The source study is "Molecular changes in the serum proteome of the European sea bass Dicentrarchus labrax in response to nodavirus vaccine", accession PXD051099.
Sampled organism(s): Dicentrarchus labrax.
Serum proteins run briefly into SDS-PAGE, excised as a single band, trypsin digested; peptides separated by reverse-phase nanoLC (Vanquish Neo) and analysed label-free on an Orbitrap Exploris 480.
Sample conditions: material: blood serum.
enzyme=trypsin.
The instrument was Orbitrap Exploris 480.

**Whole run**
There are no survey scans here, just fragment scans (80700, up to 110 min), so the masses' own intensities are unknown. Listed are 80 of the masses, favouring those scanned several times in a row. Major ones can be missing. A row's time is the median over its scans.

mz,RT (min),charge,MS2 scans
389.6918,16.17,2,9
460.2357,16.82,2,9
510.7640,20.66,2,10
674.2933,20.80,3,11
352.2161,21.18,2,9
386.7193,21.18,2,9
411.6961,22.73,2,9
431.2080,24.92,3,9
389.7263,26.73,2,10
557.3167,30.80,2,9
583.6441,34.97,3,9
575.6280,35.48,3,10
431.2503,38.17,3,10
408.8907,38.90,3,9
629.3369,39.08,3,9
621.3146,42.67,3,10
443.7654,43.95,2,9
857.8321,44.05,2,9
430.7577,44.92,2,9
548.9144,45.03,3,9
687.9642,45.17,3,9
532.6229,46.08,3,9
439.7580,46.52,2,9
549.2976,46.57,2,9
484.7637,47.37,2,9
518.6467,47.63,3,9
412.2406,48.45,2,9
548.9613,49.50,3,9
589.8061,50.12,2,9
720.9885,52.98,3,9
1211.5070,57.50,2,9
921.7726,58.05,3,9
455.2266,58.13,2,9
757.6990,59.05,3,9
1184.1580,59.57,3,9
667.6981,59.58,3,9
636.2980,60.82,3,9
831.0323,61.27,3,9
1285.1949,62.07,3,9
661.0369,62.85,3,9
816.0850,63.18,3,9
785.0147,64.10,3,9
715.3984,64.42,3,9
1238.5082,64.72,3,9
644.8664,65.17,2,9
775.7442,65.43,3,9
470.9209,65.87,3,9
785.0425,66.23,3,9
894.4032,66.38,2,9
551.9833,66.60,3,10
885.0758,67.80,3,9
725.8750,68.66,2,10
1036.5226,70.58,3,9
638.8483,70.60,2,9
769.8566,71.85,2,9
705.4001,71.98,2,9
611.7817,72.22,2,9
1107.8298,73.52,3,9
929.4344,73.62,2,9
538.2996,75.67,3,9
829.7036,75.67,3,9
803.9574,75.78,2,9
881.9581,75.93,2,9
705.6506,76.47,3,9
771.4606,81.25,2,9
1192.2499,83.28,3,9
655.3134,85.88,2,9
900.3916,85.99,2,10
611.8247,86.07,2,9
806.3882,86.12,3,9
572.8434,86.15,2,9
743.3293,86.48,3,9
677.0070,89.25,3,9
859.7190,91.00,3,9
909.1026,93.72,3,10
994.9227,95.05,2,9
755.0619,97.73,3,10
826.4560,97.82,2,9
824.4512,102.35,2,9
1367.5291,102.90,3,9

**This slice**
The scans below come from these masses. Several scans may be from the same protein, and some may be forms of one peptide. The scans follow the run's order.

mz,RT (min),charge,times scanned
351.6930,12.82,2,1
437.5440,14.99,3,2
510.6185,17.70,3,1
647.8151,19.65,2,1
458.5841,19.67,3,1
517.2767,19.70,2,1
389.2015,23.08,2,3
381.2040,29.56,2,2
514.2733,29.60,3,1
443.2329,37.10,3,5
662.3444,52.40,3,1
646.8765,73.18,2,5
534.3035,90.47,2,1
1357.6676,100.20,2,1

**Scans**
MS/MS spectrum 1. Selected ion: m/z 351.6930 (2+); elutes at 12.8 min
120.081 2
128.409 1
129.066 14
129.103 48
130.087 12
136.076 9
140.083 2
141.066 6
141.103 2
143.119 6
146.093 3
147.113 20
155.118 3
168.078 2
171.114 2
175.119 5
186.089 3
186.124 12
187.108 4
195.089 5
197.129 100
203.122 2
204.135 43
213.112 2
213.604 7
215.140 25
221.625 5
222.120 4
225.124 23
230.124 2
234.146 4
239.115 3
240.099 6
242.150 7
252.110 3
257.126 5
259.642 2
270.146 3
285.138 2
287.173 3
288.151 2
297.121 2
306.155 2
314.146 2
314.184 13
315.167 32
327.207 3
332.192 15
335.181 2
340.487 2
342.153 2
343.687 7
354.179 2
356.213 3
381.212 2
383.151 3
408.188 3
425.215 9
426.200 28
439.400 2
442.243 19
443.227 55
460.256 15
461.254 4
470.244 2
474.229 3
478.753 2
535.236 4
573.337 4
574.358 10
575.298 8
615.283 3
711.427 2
Assigned peaks: -
Sequences that fit: no peptide assigned

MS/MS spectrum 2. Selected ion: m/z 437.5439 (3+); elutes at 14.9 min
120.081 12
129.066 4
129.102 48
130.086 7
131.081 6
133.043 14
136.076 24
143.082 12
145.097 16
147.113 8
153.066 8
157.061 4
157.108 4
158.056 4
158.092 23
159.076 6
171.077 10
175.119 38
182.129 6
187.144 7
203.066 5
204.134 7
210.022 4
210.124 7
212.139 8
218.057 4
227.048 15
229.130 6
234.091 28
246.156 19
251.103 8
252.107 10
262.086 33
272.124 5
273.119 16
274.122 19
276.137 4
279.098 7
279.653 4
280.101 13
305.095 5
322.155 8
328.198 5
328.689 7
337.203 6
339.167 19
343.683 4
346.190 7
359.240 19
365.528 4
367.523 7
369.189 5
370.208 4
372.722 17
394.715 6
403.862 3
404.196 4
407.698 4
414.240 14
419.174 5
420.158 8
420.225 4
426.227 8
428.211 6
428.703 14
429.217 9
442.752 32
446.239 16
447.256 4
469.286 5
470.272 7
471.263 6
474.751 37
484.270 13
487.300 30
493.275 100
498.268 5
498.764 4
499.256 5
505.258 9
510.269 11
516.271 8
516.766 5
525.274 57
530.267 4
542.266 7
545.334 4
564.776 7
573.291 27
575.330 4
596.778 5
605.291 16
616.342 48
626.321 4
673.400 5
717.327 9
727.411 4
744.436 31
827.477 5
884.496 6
Assigned peaks: 175.12 y1 +R; 246.16 y2 +A; 359.24 y3 +L; 487.30 y4 +Q; 616.34 y5 +E; 744.44 y6 +K; 372.72 y6++; 446.24 y7++ +M(ox); 474.75 y8++ +G; 525.27 y9++ +T; 605.29 y10++ +C(cam); 403.86 y10+++; 262.09 b2 +TC(cam); 420.16 b4 +TG; 157.11 y1-H2O; 158.09 y1-NH3; 229.13 y2-NH3; 469.29 y4-H2O; 470.27 y4-NH3; 727.41 y6-NH3; 827.48 y7-CH4SO; 414.24 y7-CH4SO++; 884.50 y8-CH4SO; 442.75 y8-CH4SO++; 493.28 y9-CH4SO++; 516.27 y9-H2O++; 516.77 y9-NH3++; 573.29 y10-CH4SO++; 596.78 y10-NH3++; 234.09 a2; 133.04 imm C(cam); 404.20 y10+++ M+1
Sequences that fit:
* TC(cam)TGM(ox)KEQLAR, 0.99
Protein: B30.2/SPRY domain-containing protein (si:ch211-14a17.10, A0A8P4GA14)

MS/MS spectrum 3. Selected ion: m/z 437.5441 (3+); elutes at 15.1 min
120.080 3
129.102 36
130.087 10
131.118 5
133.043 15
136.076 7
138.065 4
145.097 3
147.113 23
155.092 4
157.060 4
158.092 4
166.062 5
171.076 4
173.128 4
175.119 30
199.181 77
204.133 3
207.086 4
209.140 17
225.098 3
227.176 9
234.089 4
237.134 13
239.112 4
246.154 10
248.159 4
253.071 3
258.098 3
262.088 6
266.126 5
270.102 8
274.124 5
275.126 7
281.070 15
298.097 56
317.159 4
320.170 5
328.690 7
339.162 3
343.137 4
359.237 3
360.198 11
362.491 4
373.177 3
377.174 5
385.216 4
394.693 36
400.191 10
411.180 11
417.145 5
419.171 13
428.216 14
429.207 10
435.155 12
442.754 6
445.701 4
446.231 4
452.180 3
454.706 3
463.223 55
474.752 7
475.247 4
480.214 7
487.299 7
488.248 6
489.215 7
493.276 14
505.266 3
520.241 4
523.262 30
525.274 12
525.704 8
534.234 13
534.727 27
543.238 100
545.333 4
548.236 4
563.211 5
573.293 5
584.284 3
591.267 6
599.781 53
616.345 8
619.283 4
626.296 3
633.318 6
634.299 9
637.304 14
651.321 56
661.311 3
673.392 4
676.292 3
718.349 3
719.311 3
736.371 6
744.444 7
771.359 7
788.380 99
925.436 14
Same precursor as scan 2 and at about the same time. Shared peaks include scan 2's y1, y2, y3, y4, y5, y6, y8++ and y9++.
Assigned peaks: 175.12 y1 +R; 246.15 y2 +A; 359.24 y3 +L; 487.30 y4 +Q; 616.35 y5 +E; 744.44 y6 +K; 474.75 y8++ +GM(ox); 525.27 y9++ +T; 262.09 b2 +TC(cam); 158.09 y1-NH3; 442.75 y8-CH4SO++; 493.28 y9-CH4SO++; 234.09 a2; 133.04 imm C(cam)
Sequences that fit:
* TC(cam)TGM(ox)KEQLAR, 0.90
Protein: B30.2/SPRY domain-containing protein (si:ch211-14a17.10, A0A8P4GA14)
Likely also present: LIC(cam)HHQYNAR/3 at m/z 437.88, with 227.18 b2; 360.20 y3; 523.26 y4; 651.32 y5; 788.38 y6; 925.44 y7

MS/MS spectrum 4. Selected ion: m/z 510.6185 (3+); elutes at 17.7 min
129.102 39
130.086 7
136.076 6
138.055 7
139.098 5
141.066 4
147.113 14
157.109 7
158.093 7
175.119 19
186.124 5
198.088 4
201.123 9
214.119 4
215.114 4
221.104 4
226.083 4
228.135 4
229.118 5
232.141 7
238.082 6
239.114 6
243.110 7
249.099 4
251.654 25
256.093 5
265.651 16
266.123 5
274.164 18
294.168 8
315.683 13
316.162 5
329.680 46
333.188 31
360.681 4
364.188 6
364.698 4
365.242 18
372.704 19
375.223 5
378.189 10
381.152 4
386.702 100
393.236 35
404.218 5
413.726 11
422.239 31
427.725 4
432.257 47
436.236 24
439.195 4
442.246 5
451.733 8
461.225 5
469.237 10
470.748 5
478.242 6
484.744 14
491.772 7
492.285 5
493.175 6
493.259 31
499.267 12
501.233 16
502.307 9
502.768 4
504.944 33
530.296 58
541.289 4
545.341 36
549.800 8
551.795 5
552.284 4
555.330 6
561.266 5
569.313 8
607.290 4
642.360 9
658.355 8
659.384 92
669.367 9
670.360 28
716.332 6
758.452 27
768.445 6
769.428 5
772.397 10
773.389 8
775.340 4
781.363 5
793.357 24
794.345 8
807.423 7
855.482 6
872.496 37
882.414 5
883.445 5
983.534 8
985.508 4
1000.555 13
Assigned peaks: 175.12 y1 +R; 232.14 y2 +G; 333.19 y3 +T; 432.26 y4 +V; 545.34 y5 +L; 659.38 y6 +N; 758.45 y7 +V; 872.50 y8 +N; 1000.56 y9 +Q; 569.31 y10++ +H; 294.17 b2 +RH; 393.24 b3 +V; 530.30 b4 +H; 265.65 b4++; 658.36 b5 +Q; 329.68 b5++; 772.40 b6 +N; 386.70 b6++; 436.24 b7++ +V; 985.51 b8 +N; 493.26 b8++; 549.80 b9++ +L; 157.11 y1-H2O; 158.09 y1-NH3; 215.11 y2-NH3; 316.16 y3-NH3; 642.36 y6-NH3; 983.53 y9-NH3; 491.77 y9-H2O++; 375.22 b3-H2O; 378.19 b6-NH3++; 427.73 b7-NH3++; 484.74 b8-NH3++; 541.29 b9-NH3++; 669.37 b12-H2O++; 365.24 a3; 504.94 precursor-NH3+++; 186.12 internal NV-CO; 201.12 internal VT; 214.12 internal NV; 228.14 internal NL; 243.11 internal QN; 266.12 internal HQ
Sequences that fit:
* RHVHQNVNLVTGR, 0.99
Protein: B30.2/SPRY domain-containing protein (si:ch211-14a17.10, A0A8P4GA14)

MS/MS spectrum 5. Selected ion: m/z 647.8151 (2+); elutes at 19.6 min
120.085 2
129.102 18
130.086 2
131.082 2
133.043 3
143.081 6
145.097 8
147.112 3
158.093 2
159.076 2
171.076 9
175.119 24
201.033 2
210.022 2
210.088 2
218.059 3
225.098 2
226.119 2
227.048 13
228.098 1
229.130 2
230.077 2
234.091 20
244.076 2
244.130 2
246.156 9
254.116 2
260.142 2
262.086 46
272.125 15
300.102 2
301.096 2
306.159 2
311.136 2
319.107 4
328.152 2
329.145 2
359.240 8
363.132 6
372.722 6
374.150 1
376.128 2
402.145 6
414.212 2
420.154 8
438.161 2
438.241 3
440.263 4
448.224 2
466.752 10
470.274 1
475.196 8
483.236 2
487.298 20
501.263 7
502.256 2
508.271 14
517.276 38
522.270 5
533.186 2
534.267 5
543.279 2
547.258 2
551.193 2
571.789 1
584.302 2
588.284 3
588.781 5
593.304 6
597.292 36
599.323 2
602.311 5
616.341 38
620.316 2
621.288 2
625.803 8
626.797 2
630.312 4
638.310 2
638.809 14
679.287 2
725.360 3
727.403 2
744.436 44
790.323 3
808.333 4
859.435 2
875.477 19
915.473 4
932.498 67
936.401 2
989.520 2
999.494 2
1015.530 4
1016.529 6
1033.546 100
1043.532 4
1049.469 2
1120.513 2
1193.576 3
Relative to scan 2, this peptide measures about 15.99 Da lighter. Recurring here: scan 2's b4, y1, y2, y3, y4, y5, y6 and y6++. Moved by the same mass, divided by the ion's charge: that scan's y7++ to 438.24, y8++ to 466.75, y9++ to 517.28, y10++ to 597.29.
Assigned peaks: 175.12 y1 +R; 246.16 y2 +A; 359.24 y3 +L; 487.30 y4 +Q; 616.34 y5 +E; 744.44 y6 +K; 372.72 y6++; 875.48 y7 +M; 438.24 y7++; 932.50 y8 +G; 466.75 y8++; 1033.55 y9 +T; 517.28 y9++; 1193.58 y10 +C(cam); 597.29 y10++; 262.09 b2 +TC(cam); 363.13 b3 +T; 420.15 b4 +G; 551.19 b5 +M; 679.29 b6 +K; 808.33 b7 +E; 1049.47 b9 +QL; 1120.51 b10 +A; 158.09 y1-NH3; 229.13 y2-NH3; 470.27 y4-NH3; 727.40 y6-NH3; 915.47 y8-NH3; 1015.53 y9-H2O; 508.27 y9-H2O++; 588.28 y10-H2O++; 588.78 y10-NH3++; 244.08 b2-H2O; 402.15 b4-H2O; 533.19 b5-H2O; 790.32 b7-H2O; 234.09 a2; 638.81 precursor-H2O++; 131.08 internal TG-CO; 159.08 internal TG; 260.14 internal MK; 301.10 internal C(cam)TG-H2O; 319.11 internal C(cam)TG; 133.04 imm C(cam)
Sequences that fit:
* TC(cam)TGMKEQLAR, 0.99
Protein: B30.2/SPRY domain-containing protein (si:ch211-14a17.10, A0A8P4GA14)

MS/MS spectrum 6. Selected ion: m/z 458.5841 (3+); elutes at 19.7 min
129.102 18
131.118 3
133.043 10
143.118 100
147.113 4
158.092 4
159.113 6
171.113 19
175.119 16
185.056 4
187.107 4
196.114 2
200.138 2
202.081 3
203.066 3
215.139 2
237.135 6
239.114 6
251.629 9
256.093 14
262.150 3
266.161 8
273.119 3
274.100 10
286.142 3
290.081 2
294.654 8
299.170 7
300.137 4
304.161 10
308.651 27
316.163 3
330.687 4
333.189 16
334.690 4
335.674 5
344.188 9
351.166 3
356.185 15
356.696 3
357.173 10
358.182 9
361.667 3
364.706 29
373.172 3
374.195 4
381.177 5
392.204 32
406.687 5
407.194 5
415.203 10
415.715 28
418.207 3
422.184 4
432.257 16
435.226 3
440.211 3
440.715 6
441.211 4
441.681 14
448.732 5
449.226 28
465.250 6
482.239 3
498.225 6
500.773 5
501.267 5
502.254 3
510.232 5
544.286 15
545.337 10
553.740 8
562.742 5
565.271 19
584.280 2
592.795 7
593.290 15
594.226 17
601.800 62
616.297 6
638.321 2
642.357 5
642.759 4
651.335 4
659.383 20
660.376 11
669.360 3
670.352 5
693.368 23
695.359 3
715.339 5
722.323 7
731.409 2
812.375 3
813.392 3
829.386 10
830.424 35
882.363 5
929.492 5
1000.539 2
Compared with scan 4, this peptide measures about 156.10 Da lighter. Shared peaks include that scan's y1, y3, y4, y5, y6 and y9. Moved by the same mass, divided by the ion's charge: scan 4's b3 to 237.14 (b2 here), b4 to 374.20 (b3 here), b5 to 502.25 (b4 here), b5++ to 251.63 (b4++ here), b6 to 616.30 (b5 here).
Assigned peaks: 175.12 y1 +R; 333.19 y3 +TG; 432.26 y4 +V; 545.34 y5 +L; 659.38 y6 +N; 1000.54 y9 +QNV; 500.77 y9++; 237.14 b2 +HV; 374.20 b3 +H; 502.25 b4 +Q; 251.63 b4++; 616.30 b5 +N; 308.65 b5++; 358.18 b6++ +V; 415.20 b7++ +N; 158.09 y1-NH3; 316.16 y3-NH3; 642.36 y6-NH3; 356.19 b3-H2O; 300.14 b5-NH3++; 812.38 b7-NH3; 406.69 b7-NH3++
Sequences that fit:
* HVHQNVNLVTGR, 0.99
Protein: B30.2/SPRY domain-containing protein (si:ch211-14a17.10, A0A8P4GA14)

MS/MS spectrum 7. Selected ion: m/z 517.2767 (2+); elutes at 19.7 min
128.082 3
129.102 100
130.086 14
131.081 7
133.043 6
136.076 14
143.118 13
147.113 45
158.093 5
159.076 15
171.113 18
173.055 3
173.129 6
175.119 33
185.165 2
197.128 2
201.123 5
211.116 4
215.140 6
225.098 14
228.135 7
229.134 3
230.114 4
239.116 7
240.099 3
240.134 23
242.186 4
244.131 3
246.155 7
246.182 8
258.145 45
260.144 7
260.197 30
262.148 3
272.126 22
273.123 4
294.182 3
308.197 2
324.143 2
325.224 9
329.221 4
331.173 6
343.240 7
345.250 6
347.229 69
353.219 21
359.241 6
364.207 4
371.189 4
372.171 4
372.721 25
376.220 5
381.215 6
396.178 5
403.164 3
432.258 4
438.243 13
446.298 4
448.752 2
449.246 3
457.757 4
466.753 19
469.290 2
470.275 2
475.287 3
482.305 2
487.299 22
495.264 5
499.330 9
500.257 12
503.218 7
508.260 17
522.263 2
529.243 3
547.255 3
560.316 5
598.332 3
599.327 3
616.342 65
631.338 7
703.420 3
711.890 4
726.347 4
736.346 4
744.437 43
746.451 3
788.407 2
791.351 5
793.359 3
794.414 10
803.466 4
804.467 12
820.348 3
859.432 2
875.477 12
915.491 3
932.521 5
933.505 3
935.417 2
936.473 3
Against scan 5, the neutral mass is about 261.08 Da lighter. Shared peaks include scan 5's y3, y4, y5, y6, y6++, y7, y7++ and y8++. Moved by the same mass: scan 5's b4 to 159.08 (b2 here), b7 to 547.26 (b5 here), b10 to 859.43 (b8 here).
Assigned peaks: 175.12 y1 +R; 246.16 y2 +A; 359.24 y3 +L; 487.30 y4 +Q; 616.34 y5 +E; 744.44 y6 +K; 372.72 y6++; 875.48 y7 +M; 438.24 y7++; 466.75 y8++ +G; 159.08 b2 +TG; 547.26 b5 +MKE; 859.43 b8 +QLA; 158.09 y1-NH3; 469.29 y4-H2O; 470.28 y4-NH3; 598.33 y5-H2O; 364.21 y6-NH3++; 529.24 b5-H2O; 131.08 a2
Sequences that fit:
* TGMKEQLAR, 0.99
Protein: B30.2/SPRY domain-containing protein (si:ch211-14a17.10, A0A8P4GA14)

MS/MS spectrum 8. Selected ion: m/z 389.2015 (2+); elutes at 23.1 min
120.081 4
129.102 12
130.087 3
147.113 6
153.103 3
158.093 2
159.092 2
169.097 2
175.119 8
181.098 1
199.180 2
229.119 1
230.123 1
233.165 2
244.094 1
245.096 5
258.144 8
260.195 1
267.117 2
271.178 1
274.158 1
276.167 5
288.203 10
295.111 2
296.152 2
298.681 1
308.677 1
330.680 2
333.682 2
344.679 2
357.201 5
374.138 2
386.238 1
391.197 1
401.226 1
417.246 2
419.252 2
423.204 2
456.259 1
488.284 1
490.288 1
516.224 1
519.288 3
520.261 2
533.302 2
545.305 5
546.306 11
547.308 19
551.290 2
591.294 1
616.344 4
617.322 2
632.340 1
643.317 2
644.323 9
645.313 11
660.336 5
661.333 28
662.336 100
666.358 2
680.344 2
Assigned peaks: 258.14 y3 +PAA; 386.24 y4 +K; 533.30 y5 +F; 680.34 y6 +M(ox); 245.10 b2 +PM(ox); 520.26 b4 +FK; 617.32 b5 +P; 344.68 b6++ +A; 616.34 y6-CH4SO; 181.10 b2-CH4SO; 456.26 b4-CH4SO; 357.20 precursor-CH4SO++; 120.08 imm F
Sequences that fit:
* PM(ox)FKPAA, 0.90
Protein: Cystatin fetuin-B-type domain-containing protein (A0A8P4G3X5)

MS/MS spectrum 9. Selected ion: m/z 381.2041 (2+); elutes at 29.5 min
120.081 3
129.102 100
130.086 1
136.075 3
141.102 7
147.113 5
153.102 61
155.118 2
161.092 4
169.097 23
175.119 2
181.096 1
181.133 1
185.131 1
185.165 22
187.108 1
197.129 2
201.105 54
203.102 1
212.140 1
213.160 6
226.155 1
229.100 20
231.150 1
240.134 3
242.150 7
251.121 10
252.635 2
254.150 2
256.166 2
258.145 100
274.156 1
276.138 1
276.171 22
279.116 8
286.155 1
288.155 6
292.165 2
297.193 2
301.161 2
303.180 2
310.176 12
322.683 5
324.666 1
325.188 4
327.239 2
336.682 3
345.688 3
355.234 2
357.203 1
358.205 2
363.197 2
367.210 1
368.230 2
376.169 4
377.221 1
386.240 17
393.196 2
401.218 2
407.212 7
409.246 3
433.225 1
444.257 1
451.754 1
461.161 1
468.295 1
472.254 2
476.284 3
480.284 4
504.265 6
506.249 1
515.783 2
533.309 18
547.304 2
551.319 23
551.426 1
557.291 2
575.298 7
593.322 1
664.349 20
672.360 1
Compared with scan 8, this peptide measures about 15.99 Da lighter. The peaks in common include scan 8's y3, y4 and y5. Shifted by that mass, divided by the ion's charge: that scan's b2 to 229.10, b4 to 504.27, b6++ to 336.68, y6 to 664.35.
Assigned peaks: 161.09 y2 +AA; 258.15 y3 +P; 386.24 y4 +K; 533.31 y5 +F; 664.35 y6 +M; 229.10 b2 +PM; 376.17 b3 +F; 504.27 b4 +K; 252.64 b4++; 301.16 b5++ +P; 672.36 b6 +A; 336.68 b6++; 240.13 y3-H2O; 368.23 y4-H2O; 201.11 a2; 297.19 internal KPA; 407.21 internal MFK; 444.26 internal FKPA; 120.08 imm F
Sequences that fit:
* PMFKPAA, 0.99
Protein: Cystatin fetuin-B-type domain-containing protein (A0A8P4G3X5)

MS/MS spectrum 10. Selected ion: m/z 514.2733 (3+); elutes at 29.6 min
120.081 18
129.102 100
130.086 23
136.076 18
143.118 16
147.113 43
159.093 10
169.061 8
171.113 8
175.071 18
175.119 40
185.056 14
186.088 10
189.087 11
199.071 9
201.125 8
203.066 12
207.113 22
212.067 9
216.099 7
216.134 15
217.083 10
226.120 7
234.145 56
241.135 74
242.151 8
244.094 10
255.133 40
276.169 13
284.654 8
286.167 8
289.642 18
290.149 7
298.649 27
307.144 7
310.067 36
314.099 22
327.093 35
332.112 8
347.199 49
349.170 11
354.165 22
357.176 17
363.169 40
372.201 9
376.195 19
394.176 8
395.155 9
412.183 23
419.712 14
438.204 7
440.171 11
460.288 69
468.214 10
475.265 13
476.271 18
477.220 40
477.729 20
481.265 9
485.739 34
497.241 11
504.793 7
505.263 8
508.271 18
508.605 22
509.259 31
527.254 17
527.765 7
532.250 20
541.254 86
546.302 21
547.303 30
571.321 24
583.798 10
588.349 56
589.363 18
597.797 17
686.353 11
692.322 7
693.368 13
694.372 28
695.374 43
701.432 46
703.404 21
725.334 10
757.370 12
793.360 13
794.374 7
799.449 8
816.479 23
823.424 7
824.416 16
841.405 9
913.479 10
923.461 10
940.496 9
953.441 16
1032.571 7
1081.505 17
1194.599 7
Assigned peaks: 147.11 y1 +K; 234.15 y2 +S; 703.40 y6; 816.48 y7 +L; 372.20 b4; 509.26 b5 +H; 255.13 b5++; 298.65 b6++ +S; 725.33 b7 +E; 363.17 b7++; 419.71 b8++ +L; 953.44 b9 +D; 1081.51 b10 +Q; 541.25 b10++; 1194.60 b11 +I; 597.80 b11++; 129.10 y1-H2O; 130.09 y1-NH3; 216.13 y2-H2O; 799.45 y7-NH3; 289.64 b6-H2O++; 354.17 b7-H2O++; 532.25 b10-H2O++; 481.27 a5; 508.27 precursor-H2O+++; 357.18 internal LDQ; 508.61 precursor-H2O+++ M+1
Sequences that fit:
* GRTGHSELDQIISK, 0.99
Protein: B30.2/SPRY domain-containing protein (si:ch211-14a17.10, A0A8P4GA14)

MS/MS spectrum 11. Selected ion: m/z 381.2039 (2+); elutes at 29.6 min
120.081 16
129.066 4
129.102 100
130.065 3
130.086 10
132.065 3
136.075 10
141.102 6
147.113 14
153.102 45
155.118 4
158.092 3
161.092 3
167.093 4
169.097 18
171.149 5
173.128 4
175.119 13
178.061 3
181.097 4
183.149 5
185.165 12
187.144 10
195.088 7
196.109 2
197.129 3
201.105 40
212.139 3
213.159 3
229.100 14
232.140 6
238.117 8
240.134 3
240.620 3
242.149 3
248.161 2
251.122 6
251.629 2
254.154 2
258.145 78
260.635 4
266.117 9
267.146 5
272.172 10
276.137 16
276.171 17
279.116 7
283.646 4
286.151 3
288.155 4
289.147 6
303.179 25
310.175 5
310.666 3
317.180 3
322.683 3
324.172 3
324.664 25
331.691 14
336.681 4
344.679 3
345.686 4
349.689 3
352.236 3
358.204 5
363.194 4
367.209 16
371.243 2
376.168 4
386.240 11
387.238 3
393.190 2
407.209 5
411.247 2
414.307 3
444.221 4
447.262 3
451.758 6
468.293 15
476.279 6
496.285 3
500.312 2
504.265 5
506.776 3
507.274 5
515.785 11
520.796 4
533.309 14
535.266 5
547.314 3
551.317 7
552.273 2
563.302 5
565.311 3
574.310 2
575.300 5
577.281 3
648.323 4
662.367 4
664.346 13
The same precursor as scan 9 and at about the same time. Recurring here: that scan's b3, b4, b6++, y2, y3, y4, y5 and y6.
Assigned peaks: 161.09 y2 +AA; 258.15 y3 +P; 386.24 y4 +K; 533.31 y5 +F; 664.35 y6 +M; 229.10 b2 +PM; 376.17 b3 +F; 504.27 b4 +K; 336.68 b6++ +PA; 240.13 y3-H2O; 201.11 a2; 407.21 internal MFK; 120.08 imm F
Sequences that fit:
* PMFKPAA, 0.99
Protein: Cystatin fetuin-B-type domain-containing protein (A0A8P4G3X5)

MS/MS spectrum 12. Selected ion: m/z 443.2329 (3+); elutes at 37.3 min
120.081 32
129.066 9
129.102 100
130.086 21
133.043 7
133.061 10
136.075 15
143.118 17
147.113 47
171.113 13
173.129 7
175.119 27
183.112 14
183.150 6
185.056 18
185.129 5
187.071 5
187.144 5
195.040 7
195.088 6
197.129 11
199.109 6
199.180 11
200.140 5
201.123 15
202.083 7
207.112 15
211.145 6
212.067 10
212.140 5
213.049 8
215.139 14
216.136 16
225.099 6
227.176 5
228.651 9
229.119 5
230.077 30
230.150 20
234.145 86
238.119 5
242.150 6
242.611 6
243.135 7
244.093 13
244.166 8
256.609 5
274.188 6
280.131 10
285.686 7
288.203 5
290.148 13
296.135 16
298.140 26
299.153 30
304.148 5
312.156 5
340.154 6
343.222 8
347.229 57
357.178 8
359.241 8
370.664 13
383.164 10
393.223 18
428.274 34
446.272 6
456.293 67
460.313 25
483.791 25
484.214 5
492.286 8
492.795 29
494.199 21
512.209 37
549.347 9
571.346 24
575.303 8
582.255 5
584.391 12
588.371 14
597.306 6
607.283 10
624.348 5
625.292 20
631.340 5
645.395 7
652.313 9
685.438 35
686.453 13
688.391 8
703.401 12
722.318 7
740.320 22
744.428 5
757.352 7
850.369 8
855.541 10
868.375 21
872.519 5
Against scan 10, the neutral mass is about 213.12 Da lighter. Recurring here: scan 10's y1, y2 and y6. Moved by the same mass, divided by the ion's charge: that scan's b5 to 296.14 (b3 here), b7 to 512.21 (b5 here), b7++ to 256.61 (b5++ here), b9 to 740.32 (b7 here), b10 to 868.38 (b8 here).
Assigned peaks: 147.11 y1 +K; 234.15 y2 +S; 347.23 y3 +I; 460.31 y4 +I; 588.37 y5 +Q; 703.40 y6 +D; 296.14 b3 +TGH; 383.16 b4 +S; 512.21 b5 +E; 256.61 b5++; 625.29 b6 +L; 740.32 b7 +D; 370.66 b7++; 868.38 b8 +Q; 129.10 y1-H2O; 130.09 y1-NH3; 216.14 y2-H2O; 571.35 y5-NH3; 285.69 y5-H2O++; 494.20 b5-H2O; 607.28 b6-H2O; 304.15 b6-H2O++; 850.37 b8-H2O; 484.21 a5; 357.18 internal LDQ
Sequences that fit:
* TGHSELDQIISK, 0.99
Protein: B30.2/SPRY domain-containing protein (si:ch211-14a17.10, A0A8P4GA14)

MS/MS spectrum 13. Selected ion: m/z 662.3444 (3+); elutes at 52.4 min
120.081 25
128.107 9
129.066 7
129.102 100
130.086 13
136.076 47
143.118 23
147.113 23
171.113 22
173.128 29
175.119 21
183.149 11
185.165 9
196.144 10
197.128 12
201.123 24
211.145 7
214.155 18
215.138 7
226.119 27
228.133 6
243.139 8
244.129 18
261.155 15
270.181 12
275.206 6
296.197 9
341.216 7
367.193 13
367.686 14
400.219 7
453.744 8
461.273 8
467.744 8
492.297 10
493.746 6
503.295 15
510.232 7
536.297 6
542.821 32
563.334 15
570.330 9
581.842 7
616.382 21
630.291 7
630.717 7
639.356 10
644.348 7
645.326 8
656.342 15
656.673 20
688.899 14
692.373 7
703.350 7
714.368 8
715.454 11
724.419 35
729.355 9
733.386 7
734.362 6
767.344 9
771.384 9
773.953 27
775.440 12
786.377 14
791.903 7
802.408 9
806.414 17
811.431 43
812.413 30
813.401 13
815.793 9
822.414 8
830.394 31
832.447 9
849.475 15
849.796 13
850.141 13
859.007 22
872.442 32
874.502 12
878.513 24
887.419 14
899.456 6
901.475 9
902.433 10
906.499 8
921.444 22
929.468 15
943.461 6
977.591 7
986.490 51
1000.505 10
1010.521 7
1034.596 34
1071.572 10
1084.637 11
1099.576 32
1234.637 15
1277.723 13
Assigned peaks: 175.12 y1 +R; 492.30 y4 +FGL; 563.33 y5 +A; 692.37 y6 +E; 806.41 y7 +N; 921.44 y8 +D; 1234.64 y11 +SLL; 872.44 y15++; 813.40 y14-NH3++; 734.36 b6-NH3; 367.19 b6-H2O++; 367.69 b6-NH3++; 467.74 b8-NH3++; 214.16 a2; 656.34 precursor-H2O+++; 656.67 precursor-NH3+++; 120.08 imm F
Sequences that fit:
* QITHRN(deam)SLLDNEAFGLR, 0.95
Protein: B30.2/SPRY domain-containing protein (si:ch211-14a17.10, A0A8P4GA14)

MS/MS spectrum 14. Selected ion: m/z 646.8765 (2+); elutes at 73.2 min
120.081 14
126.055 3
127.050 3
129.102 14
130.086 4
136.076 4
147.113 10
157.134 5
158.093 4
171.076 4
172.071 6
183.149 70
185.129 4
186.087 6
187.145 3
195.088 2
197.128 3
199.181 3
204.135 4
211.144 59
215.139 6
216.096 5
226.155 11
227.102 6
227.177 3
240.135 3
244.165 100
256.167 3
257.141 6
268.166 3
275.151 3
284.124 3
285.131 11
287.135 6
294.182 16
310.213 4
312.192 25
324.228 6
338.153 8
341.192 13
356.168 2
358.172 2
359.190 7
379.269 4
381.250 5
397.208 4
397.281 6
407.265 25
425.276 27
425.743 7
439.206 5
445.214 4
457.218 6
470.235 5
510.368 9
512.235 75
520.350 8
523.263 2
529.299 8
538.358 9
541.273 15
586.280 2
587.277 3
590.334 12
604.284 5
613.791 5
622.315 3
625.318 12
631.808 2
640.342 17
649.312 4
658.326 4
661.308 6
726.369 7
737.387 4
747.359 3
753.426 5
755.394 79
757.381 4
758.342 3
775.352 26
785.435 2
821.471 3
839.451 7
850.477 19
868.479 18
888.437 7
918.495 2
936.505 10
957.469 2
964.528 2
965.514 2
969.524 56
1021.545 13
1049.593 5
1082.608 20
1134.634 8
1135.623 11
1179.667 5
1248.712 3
Assigned peaks: 147.11 y1 +K; 244.17 y2 +P; 359.19 y3 +D; 529.30 y5 +GI; 755.39 y7 +PE; 868.48 y8 +L; 969.52 y9 +T; 1082.61 y10 +I; 1179.67 y11 +P; 590.33 y11++; 211.14 b2 +LP; 324.23 b3 +I; 425.28 b4 +T; 538.36 b5 +L; 821.47 b8 +PEG; 1049.59 b10 +ID; 129.10 y1-H2O; 130.09 y1-NH3; 226.16 y2-H2O; 737.39 y7-H2O; 407.27 b4-H2O; 520.35 b5-H2O; 183.15 a2; 397.28 a4; 510.37 a5; 187.15 internal IT-CO; 197.13 internal IT-H2O; 215.14 internal IT; 227.10 internal PE; 284.12 internal PEG; 294.18 internal PIT-H2O; 312.19 internal PIT; 397.21 internal LPEG; 512.24 internal PEGID
Sequences that fit:
* LPITLPEGIDPK, 0.99
Protein: B30.2/SPRY domain-containing protein (si:ch211-14a17.10, A0A8P4GA14)

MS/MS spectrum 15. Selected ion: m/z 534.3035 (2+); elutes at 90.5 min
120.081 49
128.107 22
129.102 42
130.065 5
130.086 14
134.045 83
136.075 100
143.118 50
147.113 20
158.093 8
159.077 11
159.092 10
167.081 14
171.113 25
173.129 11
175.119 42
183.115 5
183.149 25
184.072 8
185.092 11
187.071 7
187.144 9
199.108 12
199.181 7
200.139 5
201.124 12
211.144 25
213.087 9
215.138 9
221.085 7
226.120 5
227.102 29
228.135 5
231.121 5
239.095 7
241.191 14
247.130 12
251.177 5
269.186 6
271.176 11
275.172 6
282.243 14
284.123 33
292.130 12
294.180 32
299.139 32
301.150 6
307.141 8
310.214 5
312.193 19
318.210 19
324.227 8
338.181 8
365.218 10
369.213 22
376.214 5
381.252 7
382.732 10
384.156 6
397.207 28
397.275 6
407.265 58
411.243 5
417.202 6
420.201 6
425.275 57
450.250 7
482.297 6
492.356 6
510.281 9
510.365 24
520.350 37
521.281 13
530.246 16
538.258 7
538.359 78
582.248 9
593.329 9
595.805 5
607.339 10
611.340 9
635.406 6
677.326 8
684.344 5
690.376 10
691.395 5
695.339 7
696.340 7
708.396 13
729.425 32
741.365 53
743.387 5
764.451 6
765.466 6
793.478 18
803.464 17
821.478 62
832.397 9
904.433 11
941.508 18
Relative to scan 14, this peptide measures about 225.15 Da lighter. Shared peaks include that scan's b2, b3, b4, b5 and b8. Moved by the same mass: scan 14's y3 to 134.05 (y1 here), y7 to 530.25 (y5 here).
Assigned peaks: 134.05 y1 +D; 247.13 y2 +I; 530.25 y5 +PEG; 211.14 b2 +LP; 324.23 b3 +I; 425.28 b4 +T; 538.36 b5 +L; 635.41 b6 +P; 764.45 b7 +E; 821.48 b8 +G; 407.27 b4-H2O; 520.35 b5-H2O; 803.46 b8-H2O; 183.15 a2; 510.37 a5; 793.48 a8; 284.12 internal PEG; 294.18 internal PIT-H2O; 312.19 internal PIT; 397.21 internal LPEG
Sequences that fit:
* LPITLPEGID, 0.98
Protein: B30.2/SPRY domain-containing protein (si:ch211-14a17.10, A0A8P4GA14)

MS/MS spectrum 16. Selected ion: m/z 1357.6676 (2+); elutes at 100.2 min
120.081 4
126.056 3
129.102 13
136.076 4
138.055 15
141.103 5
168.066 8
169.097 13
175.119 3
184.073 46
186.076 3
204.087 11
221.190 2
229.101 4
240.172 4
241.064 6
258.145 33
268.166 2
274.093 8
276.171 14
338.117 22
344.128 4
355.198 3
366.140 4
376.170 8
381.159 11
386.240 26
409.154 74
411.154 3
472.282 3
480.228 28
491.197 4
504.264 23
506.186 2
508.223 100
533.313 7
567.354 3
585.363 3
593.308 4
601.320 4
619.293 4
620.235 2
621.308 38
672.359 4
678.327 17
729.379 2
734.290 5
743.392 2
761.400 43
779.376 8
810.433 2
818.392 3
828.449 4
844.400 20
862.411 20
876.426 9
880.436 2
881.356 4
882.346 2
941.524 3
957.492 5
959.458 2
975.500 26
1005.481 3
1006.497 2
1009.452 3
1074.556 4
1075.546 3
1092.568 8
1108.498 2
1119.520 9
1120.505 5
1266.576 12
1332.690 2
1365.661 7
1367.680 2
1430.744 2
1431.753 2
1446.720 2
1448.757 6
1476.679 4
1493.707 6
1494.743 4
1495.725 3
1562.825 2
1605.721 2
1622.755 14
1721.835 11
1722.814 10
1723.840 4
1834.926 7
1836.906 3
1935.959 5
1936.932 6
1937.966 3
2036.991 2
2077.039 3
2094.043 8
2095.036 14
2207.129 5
Relative to scan 9, this peptide measures about 1952.93 Da heavier. Shared peaks include scan 9's y3, y4 and y5.
Assigned peaks: 258.15 y3 +PAA; 386.24 y4 +K; 533.31 y5 +F; 761.40 y7 +PM; 876.43 y8 +D; 1005.48 y9 +E; 1119.52 y10 +N; 1266.58 y11 +F; 1365.66 y12 +V; 1493.71 y13 +Q; 1622.76 y14 +E; 1721.84 y15 +V; 1834.93 y16 +L; 1935.96 y17 +T; 2036.99 y18 +T; 2094.04 y19 +G; 2207.13 y20 +I; 241.06 b2 +C(pyrocam)P; 338.12 b3 +P; 409.15 b4 +A; 508.22 b5 +V; 621.31 b6 +I; 678.33 b7 +G; 779.38 b8 +T; 880.44 b9 +T; 1092.57 b11 +LV; 1448.76 b14 +EQV; 1476.68 y13-NH3; 1605.72 y14-NH3; 959.46 y17-H2O++; 862.41 b9-H2O; 975.50 b10-H2O; 1074.56 b11-H2O; 1430.74 b14-H2O; 1936.93 b18-NH3; 381.16 a4; 480.23 a5; 593.31 a6; 141.10 internal PA-CO; 169.10 internal PA; 229.10 internal PM; 268.17 internal PAV; 276.17 internal FK; 344.13 internal DPM; 376.17 internal PMF; 491.20 internal DPMF; 504.26 internal PMFK; 506.19 internal FNED; 601.32 internal PMFKP; 672.36 internal PMFKPA; 120.08 imm F; 1431.75 b14-H2O M+1; 2095.04 y19 M+1
Sequences that fit:
* C(pyrocam)PPAVIGTTLVEQVFNEDPMFKPAA, 0.75
Protein: Cystatin fetuin-B-type domain-containing protein (A0A8P4G3X5), if the peptide is right

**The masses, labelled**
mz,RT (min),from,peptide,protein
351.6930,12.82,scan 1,no label,-
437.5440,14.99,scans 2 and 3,TC(cam)TGM(ox)KEQLAR,si:ch211-14a17.10
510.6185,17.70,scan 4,RHVHQNVNLVTGR,si:ch211-14a17.10
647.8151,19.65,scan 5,TC(cam)TGMKEQLAR,si:ch211-14a17.10
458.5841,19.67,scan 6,HVHQNVNLVTGR,si:ch211-14a17.10
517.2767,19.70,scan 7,TGMKEQLAR,si:ch211-14a17.10
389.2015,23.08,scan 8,PM(ox)FKPAA,Cystatin fetuin-B-type domain-containing protein (A0A8P4G3X5)
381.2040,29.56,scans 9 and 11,PMFKPAA,Cystatin fetuin-B-type domain-containing protein (A0A8P4G3X5)
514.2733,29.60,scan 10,GRTGHSELDQIISK,si:ch211-14a17.10
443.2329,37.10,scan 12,TGHSELDQIISK,si:ch211-14a17.10
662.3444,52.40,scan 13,QITHRN(deam)SLLDNEAFGLR,si:ch211-14a17.10
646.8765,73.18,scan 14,LPITLPEGIDPK,si:ch211-14a17.10
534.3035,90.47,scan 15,LPITLPEGID,si:ch211-14a17.10
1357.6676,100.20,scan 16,C(pyrocam)PPAVIGTTLVEQVFNEDPMFKPAA (uncertain),"Cystatin fetuin-B-type domain-containing protein (A0A8P4G3X5), if the peptide is right"

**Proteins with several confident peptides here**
- Scans 2, 3, 4, 5, 6, 7, 10, 12, 13, 14 and 15: 9 peptides of B30.2/SPRY domain-containing protein (si:ch211-14a17.10, A0A8P4GA14). These scans cover residues 24-60, 71-81 and 88-104 of its 1580 residues.